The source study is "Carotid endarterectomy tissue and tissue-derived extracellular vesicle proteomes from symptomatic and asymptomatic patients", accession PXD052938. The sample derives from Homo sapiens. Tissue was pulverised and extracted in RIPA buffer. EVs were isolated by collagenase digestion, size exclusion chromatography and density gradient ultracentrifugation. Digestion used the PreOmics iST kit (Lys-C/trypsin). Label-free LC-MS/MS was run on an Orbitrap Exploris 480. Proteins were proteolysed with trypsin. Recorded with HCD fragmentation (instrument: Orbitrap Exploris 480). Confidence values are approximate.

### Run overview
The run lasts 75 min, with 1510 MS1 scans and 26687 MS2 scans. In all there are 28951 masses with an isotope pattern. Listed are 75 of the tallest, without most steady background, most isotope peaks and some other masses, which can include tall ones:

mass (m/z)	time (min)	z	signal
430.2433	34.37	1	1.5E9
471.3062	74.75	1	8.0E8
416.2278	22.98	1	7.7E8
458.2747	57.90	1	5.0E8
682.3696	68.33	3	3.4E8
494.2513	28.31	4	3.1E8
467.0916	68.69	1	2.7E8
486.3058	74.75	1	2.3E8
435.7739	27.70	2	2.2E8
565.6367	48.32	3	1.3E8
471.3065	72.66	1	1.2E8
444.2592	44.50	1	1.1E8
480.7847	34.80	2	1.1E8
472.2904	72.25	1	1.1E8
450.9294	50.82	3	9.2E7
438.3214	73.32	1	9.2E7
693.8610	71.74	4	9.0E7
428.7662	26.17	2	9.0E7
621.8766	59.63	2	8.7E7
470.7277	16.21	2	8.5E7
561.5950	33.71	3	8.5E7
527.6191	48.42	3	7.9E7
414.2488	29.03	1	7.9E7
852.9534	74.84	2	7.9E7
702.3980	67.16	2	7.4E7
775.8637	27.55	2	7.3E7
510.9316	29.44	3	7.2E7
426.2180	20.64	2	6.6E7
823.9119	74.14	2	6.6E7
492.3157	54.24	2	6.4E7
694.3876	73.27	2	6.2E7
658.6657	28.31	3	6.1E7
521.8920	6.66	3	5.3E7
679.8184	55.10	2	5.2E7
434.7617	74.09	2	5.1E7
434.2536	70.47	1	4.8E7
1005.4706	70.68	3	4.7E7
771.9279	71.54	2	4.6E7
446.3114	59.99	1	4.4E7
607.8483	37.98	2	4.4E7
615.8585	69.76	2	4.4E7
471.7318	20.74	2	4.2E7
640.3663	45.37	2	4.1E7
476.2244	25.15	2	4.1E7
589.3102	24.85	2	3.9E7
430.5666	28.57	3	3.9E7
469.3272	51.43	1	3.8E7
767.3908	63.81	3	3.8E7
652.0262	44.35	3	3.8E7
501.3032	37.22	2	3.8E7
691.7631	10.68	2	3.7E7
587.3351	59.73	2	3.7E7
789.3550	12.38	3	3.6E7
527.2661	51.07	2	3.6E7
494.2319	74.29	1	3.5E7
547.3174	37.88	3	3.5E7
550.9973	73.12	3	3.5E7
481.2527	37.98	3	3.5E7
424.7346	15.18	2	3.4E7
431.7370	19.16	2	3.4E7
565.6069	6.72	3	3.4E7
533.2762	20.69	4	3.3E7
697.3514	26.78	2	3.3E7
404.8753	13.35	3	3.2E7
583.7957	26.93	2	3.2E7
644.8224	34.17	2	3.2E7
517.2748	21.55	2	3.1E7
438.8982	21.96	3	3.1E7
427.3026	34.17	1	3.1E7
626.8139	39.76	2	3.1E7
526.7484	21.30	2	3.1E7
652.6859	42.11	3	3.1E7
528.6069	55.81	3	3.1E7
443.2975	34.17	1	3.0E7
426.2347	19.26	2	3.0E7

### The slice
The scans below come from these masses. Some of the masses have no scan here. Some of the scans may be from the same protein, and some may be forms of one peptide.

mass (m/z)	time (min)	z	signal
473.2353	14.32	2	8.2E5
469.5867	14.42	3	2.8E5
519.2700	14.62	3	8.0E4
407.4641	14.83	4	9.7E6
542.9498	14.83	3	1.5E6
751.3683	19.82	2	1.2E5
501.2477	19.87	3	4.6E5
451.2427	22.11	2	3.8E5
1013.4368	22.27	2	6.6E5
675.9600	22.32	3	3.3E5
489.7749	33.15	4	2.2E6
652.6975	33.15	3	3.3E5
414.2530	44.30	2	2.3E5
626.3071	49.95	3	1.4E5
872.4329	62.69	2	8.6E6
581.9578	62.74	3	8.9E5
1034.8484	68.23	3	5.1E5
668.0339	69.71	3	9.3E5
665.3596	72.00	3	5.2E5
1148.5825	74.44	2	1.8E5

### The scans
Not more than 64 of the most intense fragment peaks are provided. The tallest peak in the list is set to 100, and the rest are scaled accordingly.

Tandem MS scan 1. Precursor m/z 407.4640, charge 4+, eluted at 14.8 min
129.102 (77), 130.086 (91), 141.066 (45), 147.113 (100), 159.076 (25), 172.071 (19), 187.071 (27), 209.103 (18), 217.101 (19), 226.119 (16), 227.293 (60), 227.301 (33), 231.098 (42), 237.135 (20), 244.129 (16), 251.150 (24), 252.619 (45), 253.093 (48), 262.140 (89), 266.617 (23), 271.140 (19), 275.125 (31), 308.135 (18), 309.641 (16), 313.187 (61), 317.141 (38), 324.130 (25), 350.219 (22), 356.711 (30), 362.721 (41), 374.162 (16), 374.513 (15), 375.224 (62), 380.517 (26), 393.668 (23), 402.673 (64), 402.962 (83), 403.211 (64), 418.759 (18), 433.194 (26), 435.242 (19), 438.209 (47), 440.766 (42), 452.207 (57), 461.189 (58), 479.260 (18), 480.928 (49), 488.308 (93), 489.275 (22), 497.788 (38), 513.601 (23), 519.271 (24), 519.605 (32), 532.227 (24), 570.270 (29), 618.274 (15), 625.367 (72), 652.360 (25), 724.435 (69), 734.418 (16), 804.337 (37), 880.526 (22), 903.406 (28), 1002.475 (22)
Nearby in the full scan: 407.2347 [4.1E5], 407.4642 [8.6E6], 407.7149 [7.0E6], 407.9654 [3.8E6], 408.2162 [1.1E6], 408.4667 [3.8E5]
Assignment: ADHHATNGVVHLIDK (confidence 99%)
Assignments: {"y_1 +K": 147.11, "y_2 +D": 262.14, "y_3 +I": 375.22, "y_4 +L": 488.31, "y_5 +H": 625.37, "y_5^2+": 313.19, "y_6 +V": 724.44, "y_6^2+": 362.72, "y_8 +GV": 880.53, "y_8^2+": 440.77, "y_9^2+ +N": 497.79, "y_12^2+ +HAT": 652.36, "y_12^3+": 435.24, "y_13^3+ +H": 480.93, "y_14^3+ +D": 519.27, "b_2 +AD": 187.07, "b_3 +H": 324.13, "b_4 +H": 461.19, "b_4^2+": 231.10, "b_5 +A": 532.23, "b_5^2+": 266.62, "b_6^2+ +T": 317.14, "b_7^2+ +N": 374.16, "b_8 +G": 804.34, "b_8^2+": 402.67, "b_9 +V": 903.41, "b_9^2+": 452.21, "b_10 +V": 1002.48, "b_11^2+ +H": 570.27, "b_11^3+": 380.52, "y_1-H2O": 129.10, "y_1-NH3": 130.09, "y_2-H2O": 244.13, "y_9-NH3^2+": 489.28, "b_6-H2O^2+": 308.14, "b_8-H2O^2+": 393.67, "a_2": 159.08, "a_4": 433.19, "precursor-H2O^4+": 402.96, "precursor-NH3^4+": 403.21, "internal NG": 172.07, "internal HA": 209.10, "internal VH": 237.14, "internal HL": 251.15, "internal DH": 253.09, "internal NGV": 271.14, "internal HH": 275.13, "internal VHL": 350.22, "internal HLID": 479.26, "y_14^3+ M+1": 519.61}

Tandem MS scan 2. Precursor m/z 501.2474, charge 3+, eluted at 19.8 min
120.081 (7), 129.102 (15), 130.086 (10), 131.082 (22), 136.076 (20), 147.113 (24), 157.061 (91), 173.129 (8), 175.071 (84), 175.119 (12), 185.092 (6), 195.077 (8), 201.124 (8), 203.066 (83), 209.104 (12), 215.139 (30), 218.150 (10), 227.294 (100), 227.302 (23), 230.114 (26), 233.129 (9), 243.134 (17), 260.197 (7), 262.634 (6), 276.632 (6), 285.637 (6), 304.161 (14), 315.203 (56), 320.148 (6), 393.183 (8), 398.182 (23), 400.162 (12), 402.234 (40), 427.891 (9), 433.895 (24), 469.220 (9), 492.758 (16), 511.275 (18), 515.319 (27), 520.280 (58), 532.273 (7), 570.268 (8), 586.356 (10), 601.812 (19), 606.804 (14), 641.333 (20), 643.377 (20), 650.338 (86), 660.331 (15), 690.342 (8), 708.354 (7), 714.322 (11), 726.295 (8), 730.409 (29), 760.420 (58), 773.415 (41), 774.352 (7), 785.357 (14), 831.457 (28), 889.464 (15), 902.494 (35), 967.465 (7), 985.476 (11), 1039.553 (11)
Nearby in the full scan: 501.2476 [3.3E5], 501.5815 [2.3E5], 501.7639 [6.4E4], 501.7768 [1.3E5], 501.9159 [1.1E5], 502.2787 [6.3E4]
Assignment: SDPYHATSGALSPAK (confidence 99%)
Assignments: {"y_1 +K": 147.11, "y_2 +A": 218.15, "y_3 +P": 315.20, "y_4 +S": 402.23, "y_5 +L": 515.32, "y_6 +A": 586.36, "y_7 +G": 643.38, "y_8 +S": 730.41, "y_9 +T": 831.46, "y_10 +A": 902.49, "y_11 +H": 1039.55, "y_11^2+": 520.28, "y_12^2+ +Y": 601.81, "y_13^2+ +P": 650.34, "y_13^3+": 433.90, "b_2 +SD": 203.07, "y_1-H2O": 129.10, "y_1-NH3": 130.09, "y_2-NH3": 201.12, "y_11-H2O^2+": 511.28, "y_13-H2O^2+": 641.33, "a_2": 175.07, "internal SP": 185.09, "internal HA": 209.10, "internal PYH": 398.18, "internal PYHA": 469.22, "internal PYHAT": 570.27, "Y immonium": 136.08}

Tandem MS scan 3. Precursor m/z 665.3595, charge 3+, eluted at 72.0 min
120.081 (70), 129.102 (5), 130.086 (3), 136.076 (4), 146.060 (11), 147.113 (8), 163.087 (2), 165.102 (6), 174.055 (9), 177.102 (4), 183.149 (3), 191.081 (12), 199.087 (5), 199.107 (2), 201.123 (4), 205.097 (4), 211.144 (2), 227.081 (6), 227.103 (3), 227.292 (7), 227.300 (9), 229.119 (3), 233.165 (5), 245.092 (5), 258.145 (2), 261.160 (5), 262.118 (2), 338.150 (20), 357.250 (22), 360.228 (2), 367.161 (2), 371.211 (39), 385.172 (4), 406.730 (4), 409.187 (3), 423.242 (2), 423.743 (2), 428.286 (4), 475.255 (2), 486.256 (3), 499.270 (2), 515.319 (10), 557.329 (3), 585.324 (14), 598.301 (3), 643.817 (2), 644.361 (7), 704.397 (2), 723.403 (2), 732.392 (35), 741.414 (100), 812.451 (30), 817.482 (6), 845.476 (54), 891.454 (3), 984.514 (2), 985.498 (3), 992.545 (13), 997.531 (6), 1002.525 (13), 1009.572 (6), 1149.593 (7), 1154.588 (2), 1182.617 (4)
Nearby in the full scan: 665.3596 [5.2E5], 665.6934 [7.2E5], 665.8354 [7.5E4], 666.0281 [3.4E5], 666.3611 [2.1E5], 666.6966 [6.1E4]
Assignment: KEDLVFIFW[Trp->Kynurenin]APESAPLK (confidence 90%)
Assignments: {"y_1 +K": 147.11, "y_3 +PL": 357.25, "y_4 +A": 428.29, "y_5 +S": 515.32, "y_6 +E": 644.36, "y_7 +P": 741.41, "y_7^2+": 371.21, "y_8 +A": 812.45, "y_8^2+": 406.73, "y_9 +W[Trp->Kynurenin]": 1002.53, "y_10 +F": 1149.59, "b_2 +KE": 258.15, "b_4 +DL": 486.26, "b_5 +V": 585.32, "b_6 +F": 732.39, "b_7 +I": 845.48, "b_7^2+": 423.24, "b_8 +F": 992.55, "b_9 +W[Trp->Kynurenin]": 1182.62, "y_1-H2O": 129.10, "y_1-NH3": 130.09, "y_7-H2O": 723.40, "y_9-H2O": 984.51, "y_9-NH3": 985.50, "a_5": 557.33, "a_6": 704.40, "a_7": 817.48, "precursor^2+": 997.53, "internal PL-CO": 183.15, "internal PE-CO": 199.11, "internal DL-CO": 201.12, "internal PL": 211.14, "internal PE": 227.10, "internal DL": 229.12, "internal FI-CO": 233.17, "internal FI": 261.16, "internal W[Trp->Kynurenin]A": 262.12, "internal FW[Trp->Kynurenin]": 338.15, "internal LVF": 360.23, "internal APES": 385.17, "internal FW[Trp->Kynurenin]A": 409.19, "internal DLVF": 475.26, "internal FIFW[Trp->Kynurenin]": 598.30, "F immonium": 120.08, "b_7^2+ M+1": 423.74}

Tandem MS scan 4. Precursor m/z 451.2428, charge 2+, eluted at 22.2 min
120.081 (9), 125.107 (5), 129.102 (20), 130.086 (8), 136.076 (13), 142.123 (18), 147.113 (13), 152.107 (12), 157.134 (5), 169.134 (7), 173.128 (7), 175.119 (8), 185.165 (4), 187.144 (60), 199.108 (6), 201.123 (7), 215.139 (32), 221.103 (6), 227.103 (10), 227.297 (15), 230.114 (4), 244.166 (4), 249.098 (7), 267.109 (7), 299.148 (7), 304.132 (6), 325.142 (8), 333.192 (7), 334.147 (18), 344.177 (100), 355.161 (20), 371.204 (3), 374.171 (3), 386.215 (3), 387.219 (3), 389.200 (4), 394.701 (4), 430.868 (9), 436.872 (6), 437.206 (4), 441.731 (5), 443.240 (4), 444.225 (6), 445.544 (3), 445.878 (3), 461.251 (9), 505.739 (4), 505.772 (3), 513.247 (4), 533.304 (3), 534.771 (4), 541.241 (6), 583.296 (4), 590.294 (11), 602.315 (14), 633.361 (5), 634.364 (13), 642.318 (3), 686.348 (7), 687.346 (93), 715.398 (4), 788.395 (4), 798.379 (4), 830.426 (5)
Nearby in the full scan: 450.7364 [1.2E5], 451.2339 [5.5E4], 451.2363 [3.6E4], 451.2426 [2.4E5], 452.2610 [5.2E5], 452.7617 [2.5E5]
Assignment: LTPEQWK (confidence 99%)
Assignments: {"y_1 +K": 147.11, "y_2 +W": 333.19, "y_3 +Q": 461.25, "y_4 +E": 590.29, "y_5 +P": 687.35, "y_5^2+": 344.18, "y_6 +T": 788.40, "y_6^2+": 394.70, "b_2 +LT": 215.14, "y_1-H2O": 129.10, "y_1-NH3": 130.09, "y_3-H2O": 443.24, "y_3-NH3": 444.23, "a_2": 187.14, "internal TP": 199.11, "internal PE": 227.10, "internal PEQ": 355.16, "internal PEQW": 541.24}

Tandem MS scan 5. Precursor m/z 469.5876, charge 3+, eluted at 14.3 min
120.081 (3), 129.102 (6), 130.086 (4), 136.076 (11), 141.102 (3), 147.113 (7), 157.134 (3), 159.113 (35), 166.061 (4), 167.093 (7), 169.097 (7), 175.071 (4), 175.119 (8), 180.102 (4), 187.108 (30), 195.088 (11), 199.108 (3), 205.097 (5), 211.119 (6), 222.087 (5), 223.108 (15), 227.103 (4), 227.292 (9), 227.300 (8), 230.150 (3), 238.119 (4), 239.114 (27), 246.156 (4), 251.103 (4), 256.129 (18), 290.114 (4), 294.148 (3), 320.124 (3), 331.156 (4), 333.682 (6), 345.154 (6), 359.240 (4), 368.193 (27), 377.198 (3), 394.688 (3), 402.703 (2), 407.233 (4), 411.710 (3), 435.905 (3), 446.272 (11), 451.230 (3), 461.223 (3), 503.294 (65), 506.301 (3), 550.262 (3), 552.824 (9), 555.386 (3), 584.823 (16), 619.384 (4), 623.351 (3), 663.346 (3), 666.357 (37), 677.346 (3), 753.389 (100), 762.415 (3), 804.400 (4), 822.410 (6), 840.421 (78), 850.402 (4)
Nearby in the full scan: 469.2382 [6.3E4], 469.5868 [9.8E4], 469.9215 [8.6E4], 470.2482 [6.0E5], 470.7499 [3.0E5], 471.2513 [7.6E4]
Assignment: THPESHVLVLM[Oxidation]K (confidence 90%)
Assignments: {"y_1 +K": 147.11, "y_2 +M[Oxidation]": 294.15, "y_3 +L": 407.23, "y_4 +V": 506.30, "y_5 +L": 619.38, "y_10^2+": 584.82, "y_11^3+ +H": 435.91, "b_2 +TH": 239.11, "b_6^2+": 345.15, "b_7^2+ +V": 394.69, "b_8^2+ +L": 451.23, "y_1-H2O": 129.10, "y_1-NH3": 130.09, "y_2-CH4SO": 230.15, "y_5-CH4SO": 555.39, "y_10-CH4SO^2+": 552.82, "a_2": 211.12}
Apparently also in the isolation window: VSSYGGTLR, charge 2, m/z 470.25; its peaks: y_1 175.12, b_2 187.11, y_4 446.27, y_5 503.29, y_6 666.36, y_7 753.39, y_8 840.42

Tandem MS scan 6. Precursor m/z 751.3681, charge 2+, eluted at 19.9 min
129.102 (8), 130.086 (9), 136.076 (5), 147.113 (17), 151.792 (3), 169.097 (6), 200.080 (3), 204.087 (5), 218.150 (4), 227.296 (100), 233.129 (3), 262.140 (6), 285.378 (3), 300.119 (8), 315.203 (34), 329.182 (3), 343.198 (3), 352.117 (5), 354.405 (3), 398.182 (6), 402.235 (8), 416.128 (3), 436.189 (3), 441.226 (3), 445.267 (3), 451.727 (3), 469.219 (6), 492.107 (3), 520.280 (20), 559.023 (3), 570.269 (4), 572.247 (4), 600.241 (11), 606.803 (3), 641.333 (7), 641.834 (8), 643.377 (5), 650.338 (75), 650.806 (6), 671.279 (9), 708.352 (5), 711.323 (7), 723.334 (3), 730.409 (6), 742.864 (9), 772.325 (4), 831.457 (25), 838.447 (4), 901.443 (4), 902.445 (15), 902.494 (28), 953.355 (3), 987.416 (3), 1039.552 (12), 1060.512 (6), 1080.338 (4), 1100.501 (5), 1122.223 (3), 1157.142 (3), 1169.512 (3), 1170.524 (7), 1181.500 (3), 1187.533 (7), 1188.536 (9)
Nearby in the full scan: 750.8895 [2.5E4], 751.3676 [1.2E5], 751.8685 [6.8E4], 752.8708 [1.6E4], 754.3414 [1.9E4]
The same neutral mass as scan 2, at another charge and at about the same time. The peaks in common include that scan's y_4, y_7, y_8, y_9, y_10, y_11, y_11^2+ and y_13^2+.
Assignment: SDPYHATSGALSPAK (confidence 99%)
Assignments: {"y_1 +K": 147.11, "y_2 +A": 218.15, "y_3 +P": 315.20, "y_4 +S": 402.24, "y_7 +GAL": 643.38, "y_8 +S": 730.41, "y_9 +T": 831.46, "y_10 +A": 902.49, "y_11 +H": 1039.55, "y_11^2+": 520.28, "y_13^2+ +PY": 650.34, "b_3 +SDP": 300.12, "b_5 +YH": 600.24, "b_6 +A": 671.28, "b_7 +T": 772.33, "b_10 +SGA": 987.42, "b_11 +L": 1100.50, "b_12 +S": 1187.53, "y_1-H2O": 129.10, "y_1-NH3": 130.09, "y_13-H2O^2+": 641.33, "b_12-H2O": 1169.51, "a_5": 572.25, "internal PA": 169.10, "internal SGAL": 329.18, "internal PYH": 398.18, "internal PYHA": 469.22, "internal PYHAT": 570.27, "Y immonium": 136.08, "y_13-H2O^2+ M+1": 641.83, "b_12 M+1": 1188.54}

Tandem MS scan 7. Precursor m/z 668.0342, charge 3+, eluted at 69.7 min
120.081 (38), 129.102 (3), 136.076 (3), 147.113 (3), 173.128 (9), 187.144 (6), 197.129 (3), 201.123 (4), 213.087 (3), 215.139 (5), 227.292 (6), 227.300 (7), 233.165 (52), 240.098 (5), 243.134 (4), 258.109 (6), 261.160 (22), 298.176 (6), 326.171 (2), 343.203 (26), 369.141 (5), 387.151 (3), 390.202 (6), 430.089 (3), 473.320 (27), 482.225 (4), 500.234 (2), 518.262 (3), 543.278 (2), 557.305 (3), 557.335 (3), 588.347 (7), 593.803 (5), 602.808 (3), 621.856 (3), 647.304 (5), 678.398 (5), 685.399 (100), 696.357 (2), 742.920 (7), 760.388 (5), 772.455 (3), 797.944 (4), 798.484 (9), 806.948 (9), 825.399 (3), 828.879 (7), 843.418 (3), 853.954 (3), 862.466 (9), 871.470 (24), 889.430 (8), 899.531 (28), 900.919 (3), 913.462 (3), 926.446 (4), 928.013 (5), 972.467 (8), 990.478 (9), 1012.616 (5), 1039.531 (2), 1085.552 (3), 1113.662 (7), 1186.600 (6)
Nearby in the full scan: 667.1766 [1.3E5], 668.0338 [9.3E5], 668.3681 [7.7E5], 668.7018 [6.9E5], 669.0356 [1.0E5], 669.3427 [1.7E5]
Assignment: FLEQELETITIPDLRGK (confidence 99%)
Assignments: {"y_1 +K": 147.11, "y_4 +LRG": 473.32, "y_5 +D": 588.35, "y_6 +P": 685.40, "y_6^2+": 343.20, "y_7 +I": 798.48, "y_8 +T": 899.53, "y_9 +I": 1012.62, "y_10 +T": 1113.66, "y_10^2+": 557.34, "y_11^2+ +E": 621.86, "y_12^2+ +L": 678.40, "y_13^2+ +E": 742.92, "y_14^2+ +Q": 806.95, "y_15^2+ +E": 871.47, "y_16^2+ +L": 928.01, "b_2 +FL": 261.16, "b_3 +E": 390.20, "b_4 +Q": 518.26, "b_5 +E": 647.30, "b_6 +L": 760.39, "b_7 +E": 889.43, "b_8 +T": 990.48, "y_1-H2O": 129.10, "y_14-H2O^2+": 797.94, "y_15-H2O^2+": 862.47, "b_8-H2O": 972.47, "b_9-H2O": 1085.55, "b_10-H2O": 1186.60, "a_2": 233.17, "internal TI-CO": 187.14, "internal TI-H2O": 197.13, "internal PD": 213.09, "internal TI": 215.14, "internal EQ-H2O": 240.10, "internal LE": 243.13, "internal EQ": 258.11, "internal IPD": 326.17, "internal EQE-H2O": 369.14, "internal EQE": 387.15, "internal LEQE": 500.23, "F immonium": 120.08}

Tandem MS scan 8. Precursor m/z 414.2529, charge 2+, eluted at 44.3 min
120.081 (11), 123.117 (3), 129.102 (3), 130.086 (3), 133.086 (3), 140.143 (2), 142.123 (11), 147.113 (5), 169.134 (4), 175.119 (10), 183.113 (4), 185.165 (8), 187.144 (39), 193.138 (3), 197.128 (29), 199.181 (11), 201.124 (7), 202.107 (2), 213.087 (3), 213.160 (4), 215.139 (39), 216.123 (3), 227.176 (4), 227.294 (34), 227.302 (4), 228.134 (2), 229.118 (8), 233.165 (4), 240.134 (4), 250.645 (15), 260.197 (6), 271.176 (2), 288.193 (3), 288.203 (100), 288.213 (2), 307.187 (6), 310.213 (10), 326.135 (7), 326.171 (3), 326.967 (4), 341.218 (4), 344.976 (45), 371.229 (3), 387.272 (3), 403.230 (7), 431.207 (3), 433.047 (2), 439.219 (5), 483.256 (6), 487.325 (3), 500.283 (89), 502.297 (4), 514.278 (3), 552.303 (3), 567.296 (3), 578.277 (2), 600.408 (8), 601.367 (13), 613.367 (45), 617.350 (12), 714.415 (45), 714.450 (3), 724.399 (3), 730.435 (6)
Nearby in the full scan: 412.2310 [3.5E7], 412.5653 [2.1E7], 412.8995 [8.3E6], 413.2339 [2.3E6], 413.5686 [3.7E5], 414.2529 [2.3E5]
Assignment: ITIPDLR (confidence 99%)
Assignments: {"y_1 +R": 175.12, "y_2 +L": 288.20, "y_3 +D": 403.23, "y_4 +P": 500.28, "y_4^2+": 250.65, "y_5 +I": 613.37, "y_5^2+": 307.19, "y_6 +T": 714.42, "b_2 +IT": 215.14, "y_2-NH3": 271.18, "y_4-NH3": 483.26, "b_2-H2O": 197.13, "b_3-H2O": 310.21, "a_2": 187.14, "internal DL-CO": 201.12, "internal PD": 213.09, "internal DL": 229.12, "internal IPD": 326.17}

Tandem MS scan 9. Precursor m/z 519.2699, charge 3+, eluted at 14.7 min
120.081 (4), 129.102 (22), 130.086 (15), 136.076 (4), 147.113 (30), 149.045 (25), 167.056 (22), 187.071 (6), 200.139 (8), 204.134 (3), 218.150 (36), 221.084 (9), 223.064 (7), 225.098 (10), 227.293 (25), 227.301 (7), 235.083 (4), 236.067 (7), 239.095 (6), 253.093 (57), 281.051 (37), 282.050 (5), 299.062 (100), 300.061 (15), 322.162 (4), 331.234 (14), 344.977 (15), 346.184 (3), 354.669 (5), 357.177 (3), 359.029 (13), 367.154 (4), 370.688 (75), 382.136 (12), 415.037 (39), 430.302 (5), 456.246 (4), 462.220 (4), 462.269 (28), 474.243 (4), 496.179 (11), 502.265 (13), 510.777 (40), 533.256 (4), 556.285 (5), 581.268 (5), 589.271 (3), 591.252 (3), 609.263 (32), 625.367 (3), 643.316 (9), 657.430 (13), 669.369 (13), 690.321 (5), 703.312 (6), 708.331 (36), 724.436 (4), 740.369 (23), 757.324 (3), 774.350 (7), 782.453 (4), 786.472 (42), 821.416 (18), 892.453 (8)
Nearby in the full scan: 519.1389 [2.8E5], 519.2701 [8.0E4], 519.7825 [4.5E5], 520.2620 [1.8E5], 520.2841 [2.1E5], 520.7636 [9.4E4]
Assignment: NGRVEIIANDQGNR (confidence 90%)
Assignments: {"y_3 +GNR": 346.18, "y_4 +Q": 474.24, "y_5 +D": 589.27, "y_6 +N": 703.31, "y_7 +A": 774.35, "b_5": 556.29, "b_6 +I": 669.37, "b_7 +I": 782.45, "y_7-NH3": 757.32}

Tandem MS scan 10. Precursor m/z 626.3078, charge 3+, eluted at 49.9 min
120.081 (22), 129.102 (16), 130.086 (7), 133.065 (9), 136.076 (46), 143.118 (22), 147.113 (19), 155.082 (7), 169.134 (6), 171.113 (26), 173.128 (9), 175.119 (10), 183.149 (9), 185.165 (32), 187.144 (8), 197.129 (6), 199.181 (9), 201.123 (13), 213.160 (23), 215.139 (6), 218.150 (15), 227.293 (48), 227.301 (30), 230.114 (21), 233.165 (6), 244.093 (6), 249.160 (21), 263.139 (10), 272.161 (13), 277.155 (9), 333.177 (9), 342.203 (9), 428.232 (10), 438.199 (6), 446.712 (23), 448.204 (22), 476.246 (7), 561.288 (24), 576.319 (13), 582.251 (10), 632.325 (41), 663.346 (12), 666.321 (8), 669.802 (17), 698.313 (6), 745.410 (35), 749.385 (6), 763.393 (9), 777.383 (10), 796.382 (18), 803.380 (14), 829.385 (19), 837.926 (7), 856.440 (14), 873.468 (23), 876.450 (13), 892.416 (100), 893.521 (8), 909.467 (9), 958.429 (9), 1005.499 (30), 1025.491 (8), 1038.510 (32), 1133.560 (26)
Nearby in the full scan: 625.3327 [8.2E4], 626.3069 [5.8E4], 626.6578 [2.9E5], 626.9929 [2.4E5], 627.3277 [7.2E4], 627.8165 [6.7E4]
Assignment: AVTPLGPPDAEYW[Trp->Kynurenin]NSQK (confidence 90%)
Assignments: {"y_1 +K": 147.11, "y_4 +NSQ": 476.25, "y_5 +W[Trp->Kynurenin]": 666.32, "y_6 +Y": 829.39, "y_7 +E": 958.43, "y_11^2+": 669.80, "y_12^2+ +G": 698.31, "y_14^2+ +PL": 803.38, "b_2 +AV": 171.11, "b_3 +T": 272.16, "y_1-H2O": 129.10, "y_1-NH3": 130.09, "y_4-NH3^2+": 230.11, "a_2": 143.12, "Y immonium": 136.08}

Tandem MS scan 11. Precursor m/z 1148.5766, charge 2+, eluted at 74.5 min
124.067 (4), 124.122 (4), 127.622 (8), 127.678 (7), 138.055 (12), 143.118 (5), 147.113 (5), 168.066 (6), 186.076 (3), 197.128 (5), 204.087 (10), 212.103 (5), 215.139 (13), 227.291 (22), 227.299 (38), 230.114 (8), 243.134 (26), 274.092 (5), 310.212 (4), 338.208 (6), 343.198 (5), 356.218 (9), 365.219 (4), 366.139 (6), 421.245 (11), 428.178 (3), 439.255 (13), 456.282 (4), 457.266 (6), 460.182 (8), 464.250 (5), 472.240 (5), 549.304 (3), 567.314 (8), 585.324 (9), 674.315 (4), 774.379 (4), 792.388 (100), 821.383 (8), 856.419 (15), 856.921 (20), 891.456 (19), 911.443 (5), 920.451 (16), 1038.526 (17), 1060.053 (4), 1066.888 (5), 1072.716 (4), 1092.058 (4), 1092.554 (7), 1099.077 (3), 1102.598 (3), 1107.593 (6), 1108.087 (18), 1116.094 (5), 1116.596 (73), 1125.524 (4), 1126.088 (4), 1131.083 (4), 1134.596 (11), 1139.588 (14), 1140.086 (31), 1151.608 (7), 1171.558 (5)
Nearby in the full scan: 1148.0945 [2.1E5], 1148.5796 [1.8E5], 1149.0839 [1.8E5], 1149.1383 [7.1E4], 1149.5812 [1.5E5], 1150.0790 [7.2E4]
Assignment: ELLTQPGDW[Trp->Kynurenin]TLFVPTNDAFK (confidence 85%)
Assignments: {"y_1 +K": 147.11, "y_3 +AF": 365.22, "y_7": 792.39, "y_8 +V": 891.46, "y_9 +F": 1038.53, "y_10 +L": 1151.61, "y_15^2+": 856.42, "y_16^2+ +Q": 920.45, "b_2 +EL": 243.13, "b_3 +L": 356.22, "b_4 +T": 457.27, "b_5 +Q": 585.32, "y_7-H2O": 774.38, "y_16-H2O^2+": 911.44, "b_3-H2O": 338.21, "b_4-H2O": 439.26, "b_5-H2O": 567.31, "a_2": 215.14, "internal VP": 197.13, "internal TQ-H2O": 212.10, "internal TQ": 230.11, "internal LTQ": 343.20, "internal PTND": 428.18, "internal LLTQ": 456.28, "internal PGDW[Trp->Kynurenin]": 460.18, "internal PGDW[Trp->Kynurenin]TL": 674.32, "y_15^2+ M+1": 856.92}

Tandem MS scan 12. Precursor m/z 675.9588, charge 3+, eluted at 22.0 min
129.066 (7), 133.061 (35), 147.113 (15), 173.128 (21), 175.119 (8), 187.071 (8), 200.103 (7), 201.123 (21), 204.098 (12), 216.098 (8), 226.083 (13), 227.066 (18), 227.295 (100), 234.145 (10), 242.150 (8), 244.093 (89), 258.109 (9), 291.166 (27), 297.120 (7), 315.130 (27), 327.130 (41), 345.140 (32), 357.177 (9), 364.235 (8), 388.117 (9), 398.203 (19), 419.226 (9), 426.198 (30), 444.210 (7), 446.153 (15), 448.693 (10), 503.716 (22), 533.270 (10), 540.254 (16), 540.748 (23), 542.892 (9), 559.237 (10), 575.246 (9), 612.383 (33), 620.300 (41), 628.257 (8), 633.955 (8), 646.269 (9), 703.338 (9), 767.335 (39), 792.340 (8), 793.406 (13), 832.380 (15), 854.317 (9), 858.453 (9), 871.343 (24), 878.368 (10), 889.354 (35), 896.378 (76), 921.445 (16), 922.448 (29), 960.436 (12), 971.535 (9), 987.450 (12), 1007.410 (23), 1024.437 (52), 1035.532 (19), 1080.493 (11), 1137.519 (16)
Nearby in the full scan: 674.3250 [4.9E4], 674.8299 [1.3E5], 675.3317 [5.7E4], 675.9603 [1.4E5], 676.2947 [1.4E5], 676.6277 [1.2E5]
Assignment: DQTVSDNELQEM[Oxidation]SNQGSK (confidence 99%)
Assignments: {"y_1 +K": 147.11, "y_2 +S": 234.15, "y_3 +G": 291.17, "y_4 +Q": 419.23, "y_5 +N": 533.27, "y_6 +S": 620.30, "y_7 +M[Oxidation]": 767.34, "y_8 +E": 896.38, "y_8^2+": 448.69, "y_9 +Q": 1024.44, "y_10 +L": 1137.52, "b_2 +DQ": 244.09, "b_3 +T": 345.14, "b_4 +V": 444.21, "b_6 +SD": 646.27, "b_8 +NE": 889.35, "y_7-CH4SO": 703.34, "y_8-CH4SO": 832.38, "y_8-H2O": 878.37, "y_9-CH4SO": 960.44, "y_9-NH3": 1007.41, "y_9-H2O^2+": 503.72, "b_2-H2O": 226.08, "b_2-NH3": 227.07, "b_3-H2O": 327.13, "b_4-H2O": 426.20, "b_6-H2O": 628.26, "b_8-H2O": 871.34, "a_2": 216.10, "internal TV-CO": 173.13, "internal TV": 201.12, "internal LQ": 242.15, "internal QE": 258.11, "internal NEL": 357.18, "internal SDNE": 446.15}

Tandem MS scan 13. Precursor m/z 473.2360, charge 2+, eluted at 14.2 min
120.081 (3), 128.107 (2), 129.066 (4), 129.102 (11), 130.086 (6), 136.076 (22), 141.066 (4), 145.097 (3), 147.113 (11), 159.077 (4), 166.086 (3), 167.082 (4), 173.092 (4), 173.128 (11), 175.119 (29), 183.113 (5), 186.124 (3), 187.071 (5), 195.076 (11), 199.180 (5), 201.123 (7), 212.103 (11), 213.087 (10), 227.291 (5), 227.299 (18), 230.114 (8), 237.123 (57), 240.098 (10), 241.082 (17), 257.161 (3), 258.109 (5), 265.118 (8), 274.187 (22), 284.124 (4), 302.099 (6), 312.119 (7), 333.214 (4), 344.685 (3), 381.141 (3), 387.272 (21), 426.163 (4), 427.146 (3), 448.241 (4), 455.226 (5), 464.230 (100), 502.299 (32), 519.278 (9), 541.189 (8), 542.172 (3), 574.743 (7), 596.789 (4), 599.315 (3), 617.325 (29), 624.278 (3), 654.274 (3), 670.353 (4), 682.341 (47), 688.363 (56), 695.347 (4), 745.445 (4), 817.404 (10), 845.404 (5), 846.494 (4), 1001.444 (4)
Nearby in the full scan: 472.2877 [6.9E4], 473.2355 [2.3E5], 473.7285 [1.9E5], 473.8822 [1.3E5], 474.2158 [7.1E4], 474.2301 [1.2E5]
Assignment: QEADDIVR (confidence 99%)
Assignments: {"y_1 +R": 175.12, "y_2 +V": 274.19, "y_3 +I": 387.27, "y_4 +D": 502.30, "y_5 +D": 617.33, "y_6 +A": 688.36, "y_6^2+": 344.69, "y_7 +E": 817.40, "b_2 +QE": 258.11, "y_2-NH3": 257.16, "y_5-H2O": 599.32, "y_6-H2O": 670.35, "b_2-H2O": 240.10, "b_2-NH3": 241.08, "b_3-NH3": 312.12, "b_4-H2O": 426.16, "b_4-NH3": 427.15, "b_5-H2O": 541.19, "b_5-NH3": 542.17, "b_6-H2O": 654.27, "a_2": 230.11, "precursor-H2O^2+": 464.23, "internal AD-CO": 159.08, "internal AD": 187.07, "internal ADD": 302.10}

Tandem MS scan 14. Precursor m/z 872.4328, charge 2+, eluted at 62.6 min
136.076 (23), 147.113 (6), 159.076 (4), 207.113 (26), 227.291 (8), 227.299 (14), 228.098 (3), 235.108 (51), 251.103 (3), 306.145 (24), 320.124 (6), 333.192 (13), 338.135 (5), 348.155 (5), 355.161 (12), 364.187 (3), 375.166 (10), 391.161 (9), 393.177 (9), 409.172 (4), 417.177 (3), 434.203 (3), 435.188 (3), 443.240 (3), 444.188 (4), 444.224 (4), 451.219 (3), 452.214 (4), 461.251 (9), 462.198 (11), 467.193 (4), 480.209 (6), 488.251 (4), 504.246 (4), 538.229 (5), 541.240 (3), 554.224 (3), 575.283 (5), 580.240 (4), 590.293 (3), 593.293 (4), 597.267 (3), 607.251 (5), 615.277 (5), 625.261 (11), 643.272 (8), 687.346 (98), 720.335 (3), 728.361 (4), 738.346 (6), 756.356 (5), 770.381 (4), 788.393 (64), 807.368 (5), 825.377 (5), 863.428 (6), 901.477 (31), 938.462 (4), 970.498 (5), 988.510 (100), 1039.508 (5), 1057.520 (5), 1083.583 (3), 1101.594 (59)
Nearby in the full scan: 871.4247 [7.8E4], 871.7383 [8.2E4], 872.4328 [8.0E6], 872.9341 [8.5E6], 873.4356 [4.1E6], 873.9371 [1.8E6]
Compared with scan 4, this peptide measures about 842.38 Da heavier. Recurring here: scan 4's y_1, y_2, y_3, y_4, y_5 and y_6. Shifted by that mass: scan 4's b_2 to 1057.52 (b_10 here).
Assignment: YAASSYLSLTPEQWK (confidence 99%)
Assignments: {"y_1 +K": 147.11, "y_2 +W": 333.19, "y_3 +Q": 461.25, "y_4 +E": 590.29, "y_5 +P": 687.35, "y_6 +T": 788.39, "y_7 +L": 901.48, "y_8 +S": 988.51, "y_9 +L": 1101.59, "b_2 +YA": 235.11, "b_3 +A": 306.15, "b_4 +S": 393.18, "b_5 +S": 480.21, "b_6 +Y": 643.27, "b_7 +L": 756.36, "b_10 +SLT": 1057.52, "y_3-H2O": 443.24, "y_3-NH3": 444.22, "y_6-H2O": 770.38, "y_8-H2O": 970.50, "y_9-H2O": 1083.58, "b_4-H2O": 375.17, "b_5-H2O": 462.20, "b_6-H2O": 625.26, "b_7-H2O": 738.35, "b_8-H2O": 825.38, "b_9-H2O": 938.46, "b_10-H2O": 1039.51, "a_2": 207.11, "a_5": 452.21, "a_6": 615.28, "a_7": 728.36, "precursor-H2O^2+": 863.43, "internal AS": 159.08, "internal SY": 251.10, "internal SSY-H2O": 320.12, "internal SSY": 338.14, "internal PEQ": 355.16, "internal SYL": 364.19, "internal ASSY": 409.17, "internal EQW": 444.19, "internal SSYL": 451.22, "internal PEQW": 541.24, "Y immonium": 136.08}

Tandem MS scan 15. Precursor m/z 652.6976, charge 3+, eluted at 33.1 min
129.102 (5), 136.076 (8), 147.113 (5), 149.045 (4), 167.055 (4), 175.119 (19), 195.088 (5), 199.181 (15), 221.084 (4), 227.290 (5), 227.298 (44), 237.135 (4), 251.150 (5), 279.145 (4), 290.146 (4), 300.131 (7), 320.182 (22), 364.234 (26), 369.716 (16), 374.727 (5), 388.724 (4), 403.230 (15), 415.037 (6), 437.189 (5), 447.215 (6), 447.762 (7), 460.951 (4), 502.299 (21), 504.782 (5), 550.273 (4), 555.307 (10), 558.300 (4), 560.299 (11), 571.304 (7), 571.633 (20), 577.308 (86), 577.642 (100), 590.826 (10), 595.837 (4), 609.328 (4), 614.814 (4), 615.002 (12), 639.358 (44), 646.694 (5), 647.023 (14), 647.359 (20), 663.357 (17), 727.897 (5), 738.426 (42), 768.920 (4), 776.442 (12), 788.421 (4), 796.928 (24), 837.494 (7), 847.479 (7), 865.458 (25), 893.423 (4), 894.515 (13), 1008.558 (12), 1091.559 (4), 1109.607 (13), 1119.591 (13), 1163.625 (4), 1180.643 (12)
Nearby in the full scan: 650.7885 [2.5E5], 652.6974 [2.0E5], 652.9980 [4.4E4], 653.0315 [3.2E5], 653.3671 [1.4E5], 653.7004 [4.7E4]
Assignment: IIHGNQIATNGVVHVIDR (confidence 99%)
Assignments: {"y_1 +R": 175.12, "y_2 +D": 290.15, "y_3 +I": 403.23, "y_4 +V": 502.30, "y_5 +H": 639.36, "y_5^2+": 320.18, "y_6 +V": 738.43, "y_6^2+": 369.72, "y_7 +V": 837.49, "y_8 +G": 894.52, "y_8^2+": 447.76, "y_9 +N": 1008.56, "y_9^2+": 504.78, "y_10 +T": 1109.61, "y_10^2+": 555.31, "y_11 +A": 1180.64, "y_11^2+": 590.83, "y_15^2+": 796.93, "y_16^2+ +H": 865.46, "y_16^3+": 577.31, "y_17^3+ +I": 615.00, "b_3 +IIH": 364.23, "b_6 +GNQ": 663.36, "b_7 +I": 776.44, "b_7^2+": 388.72, "b_8 +A": 847.48, "b_11 +TNG": 1119.59, "b_11^2+": 560.30, "b_14^2+ +VVH": 727.90, "y_11-NH3": 1163.63, "y_15-NH3^2+": 788.42, "b_15-NH3^2+": 768.92, "a_2": 199.18, "precursor-H2O^3+": 646.69, "precursor-NH3^3+": 647.02, "internal HG": 195.09, "internal VH": 237.14, "internal IH": 251.15, "internal GNQ": 300.13, "internal HGNQ": 437.19, "y_16^3+ M+1": 577.64, "precursor-NH3^3+ M+1": 647.36}

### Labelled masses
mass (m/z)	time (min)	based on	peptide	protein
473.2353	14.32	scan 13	QEADDIVR	LAMC1
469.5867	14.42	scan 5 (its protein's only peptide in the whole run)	THPESHVLVLM[Oxidation]K	A4GALT (rests on one peptide)
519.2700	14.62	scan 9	NGRVEIIANDQGNR	-
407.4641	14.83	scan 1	ADHHATNGVVHLIDK	TGFBI
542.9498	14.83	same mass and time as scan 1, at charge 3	ADHHATNGVVHLIDK	TGFBI
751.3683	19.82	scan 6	SDPYHATSGALSPAK	GJA1
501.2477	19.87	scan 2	SDPYHATSGALSPAK	GJA1
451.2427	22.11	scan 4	LTPEQWK	Immunoglobulin lambda-1 light chain (P0DOX8) (or a close relative)
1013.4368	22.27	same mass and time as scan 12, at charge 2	DQTVSDNELQEM[Oxidation]SNQGSK	CLU
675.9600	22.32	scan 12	DQTVSDNELQEM[Oxidation]SNQGSK	CLU
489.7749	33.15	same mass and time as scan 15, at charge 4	IIHGNQIATNGVVHVIDR	POSTN
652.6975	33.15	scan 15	IIHGNQIATNGVVHVIDR	POSTN
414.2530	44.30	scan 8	ITIPDLR	PLTP
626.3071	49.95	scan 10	AVTPLGPPDAEYW[Trp->Kynurenin]NSQK	HLA-DQB1
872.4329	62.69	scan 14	YAASSYLSLTPEQWK	Immunoglobulin lambda-1 light chain (P0DOX8) (or a close relative)
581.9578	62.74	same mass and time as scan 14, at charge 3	YAASSYLSLTPEQWK	Immunoglobulin lambda-1 light chain (P0DOX8) (or a close relative)
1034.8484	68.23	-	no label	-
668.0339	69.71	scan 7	FLEQELETITIPDLRGK	PLTP
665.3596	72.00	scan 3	KEDLVFIFW[Trp->Kynurenin]APESAPLK	CFL1 (or a close relative)
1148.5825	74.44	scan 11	ELLTQPGDW[Trp->Kynurenin]TLFVPTNDAFK	POSTN

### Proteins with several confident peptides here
- Scans 4 and 14: 2 peptides of Immunoglobulin lambda-1 light chain (P0DOX8). These scans cover residues 176-190 of its 216 residues. Each could also come from a close relative.
- Scans 7 and 8: 2 peptides of Phospholipid transfer protein (PLTP, P55058). These scans cover residues 41-57 of its 493 residues.
- Scans 11 and 15: 2 peptides of Periostin (POSTN, Q15063). These scans cover residues 211-228 and 523-542 of its 836 residues.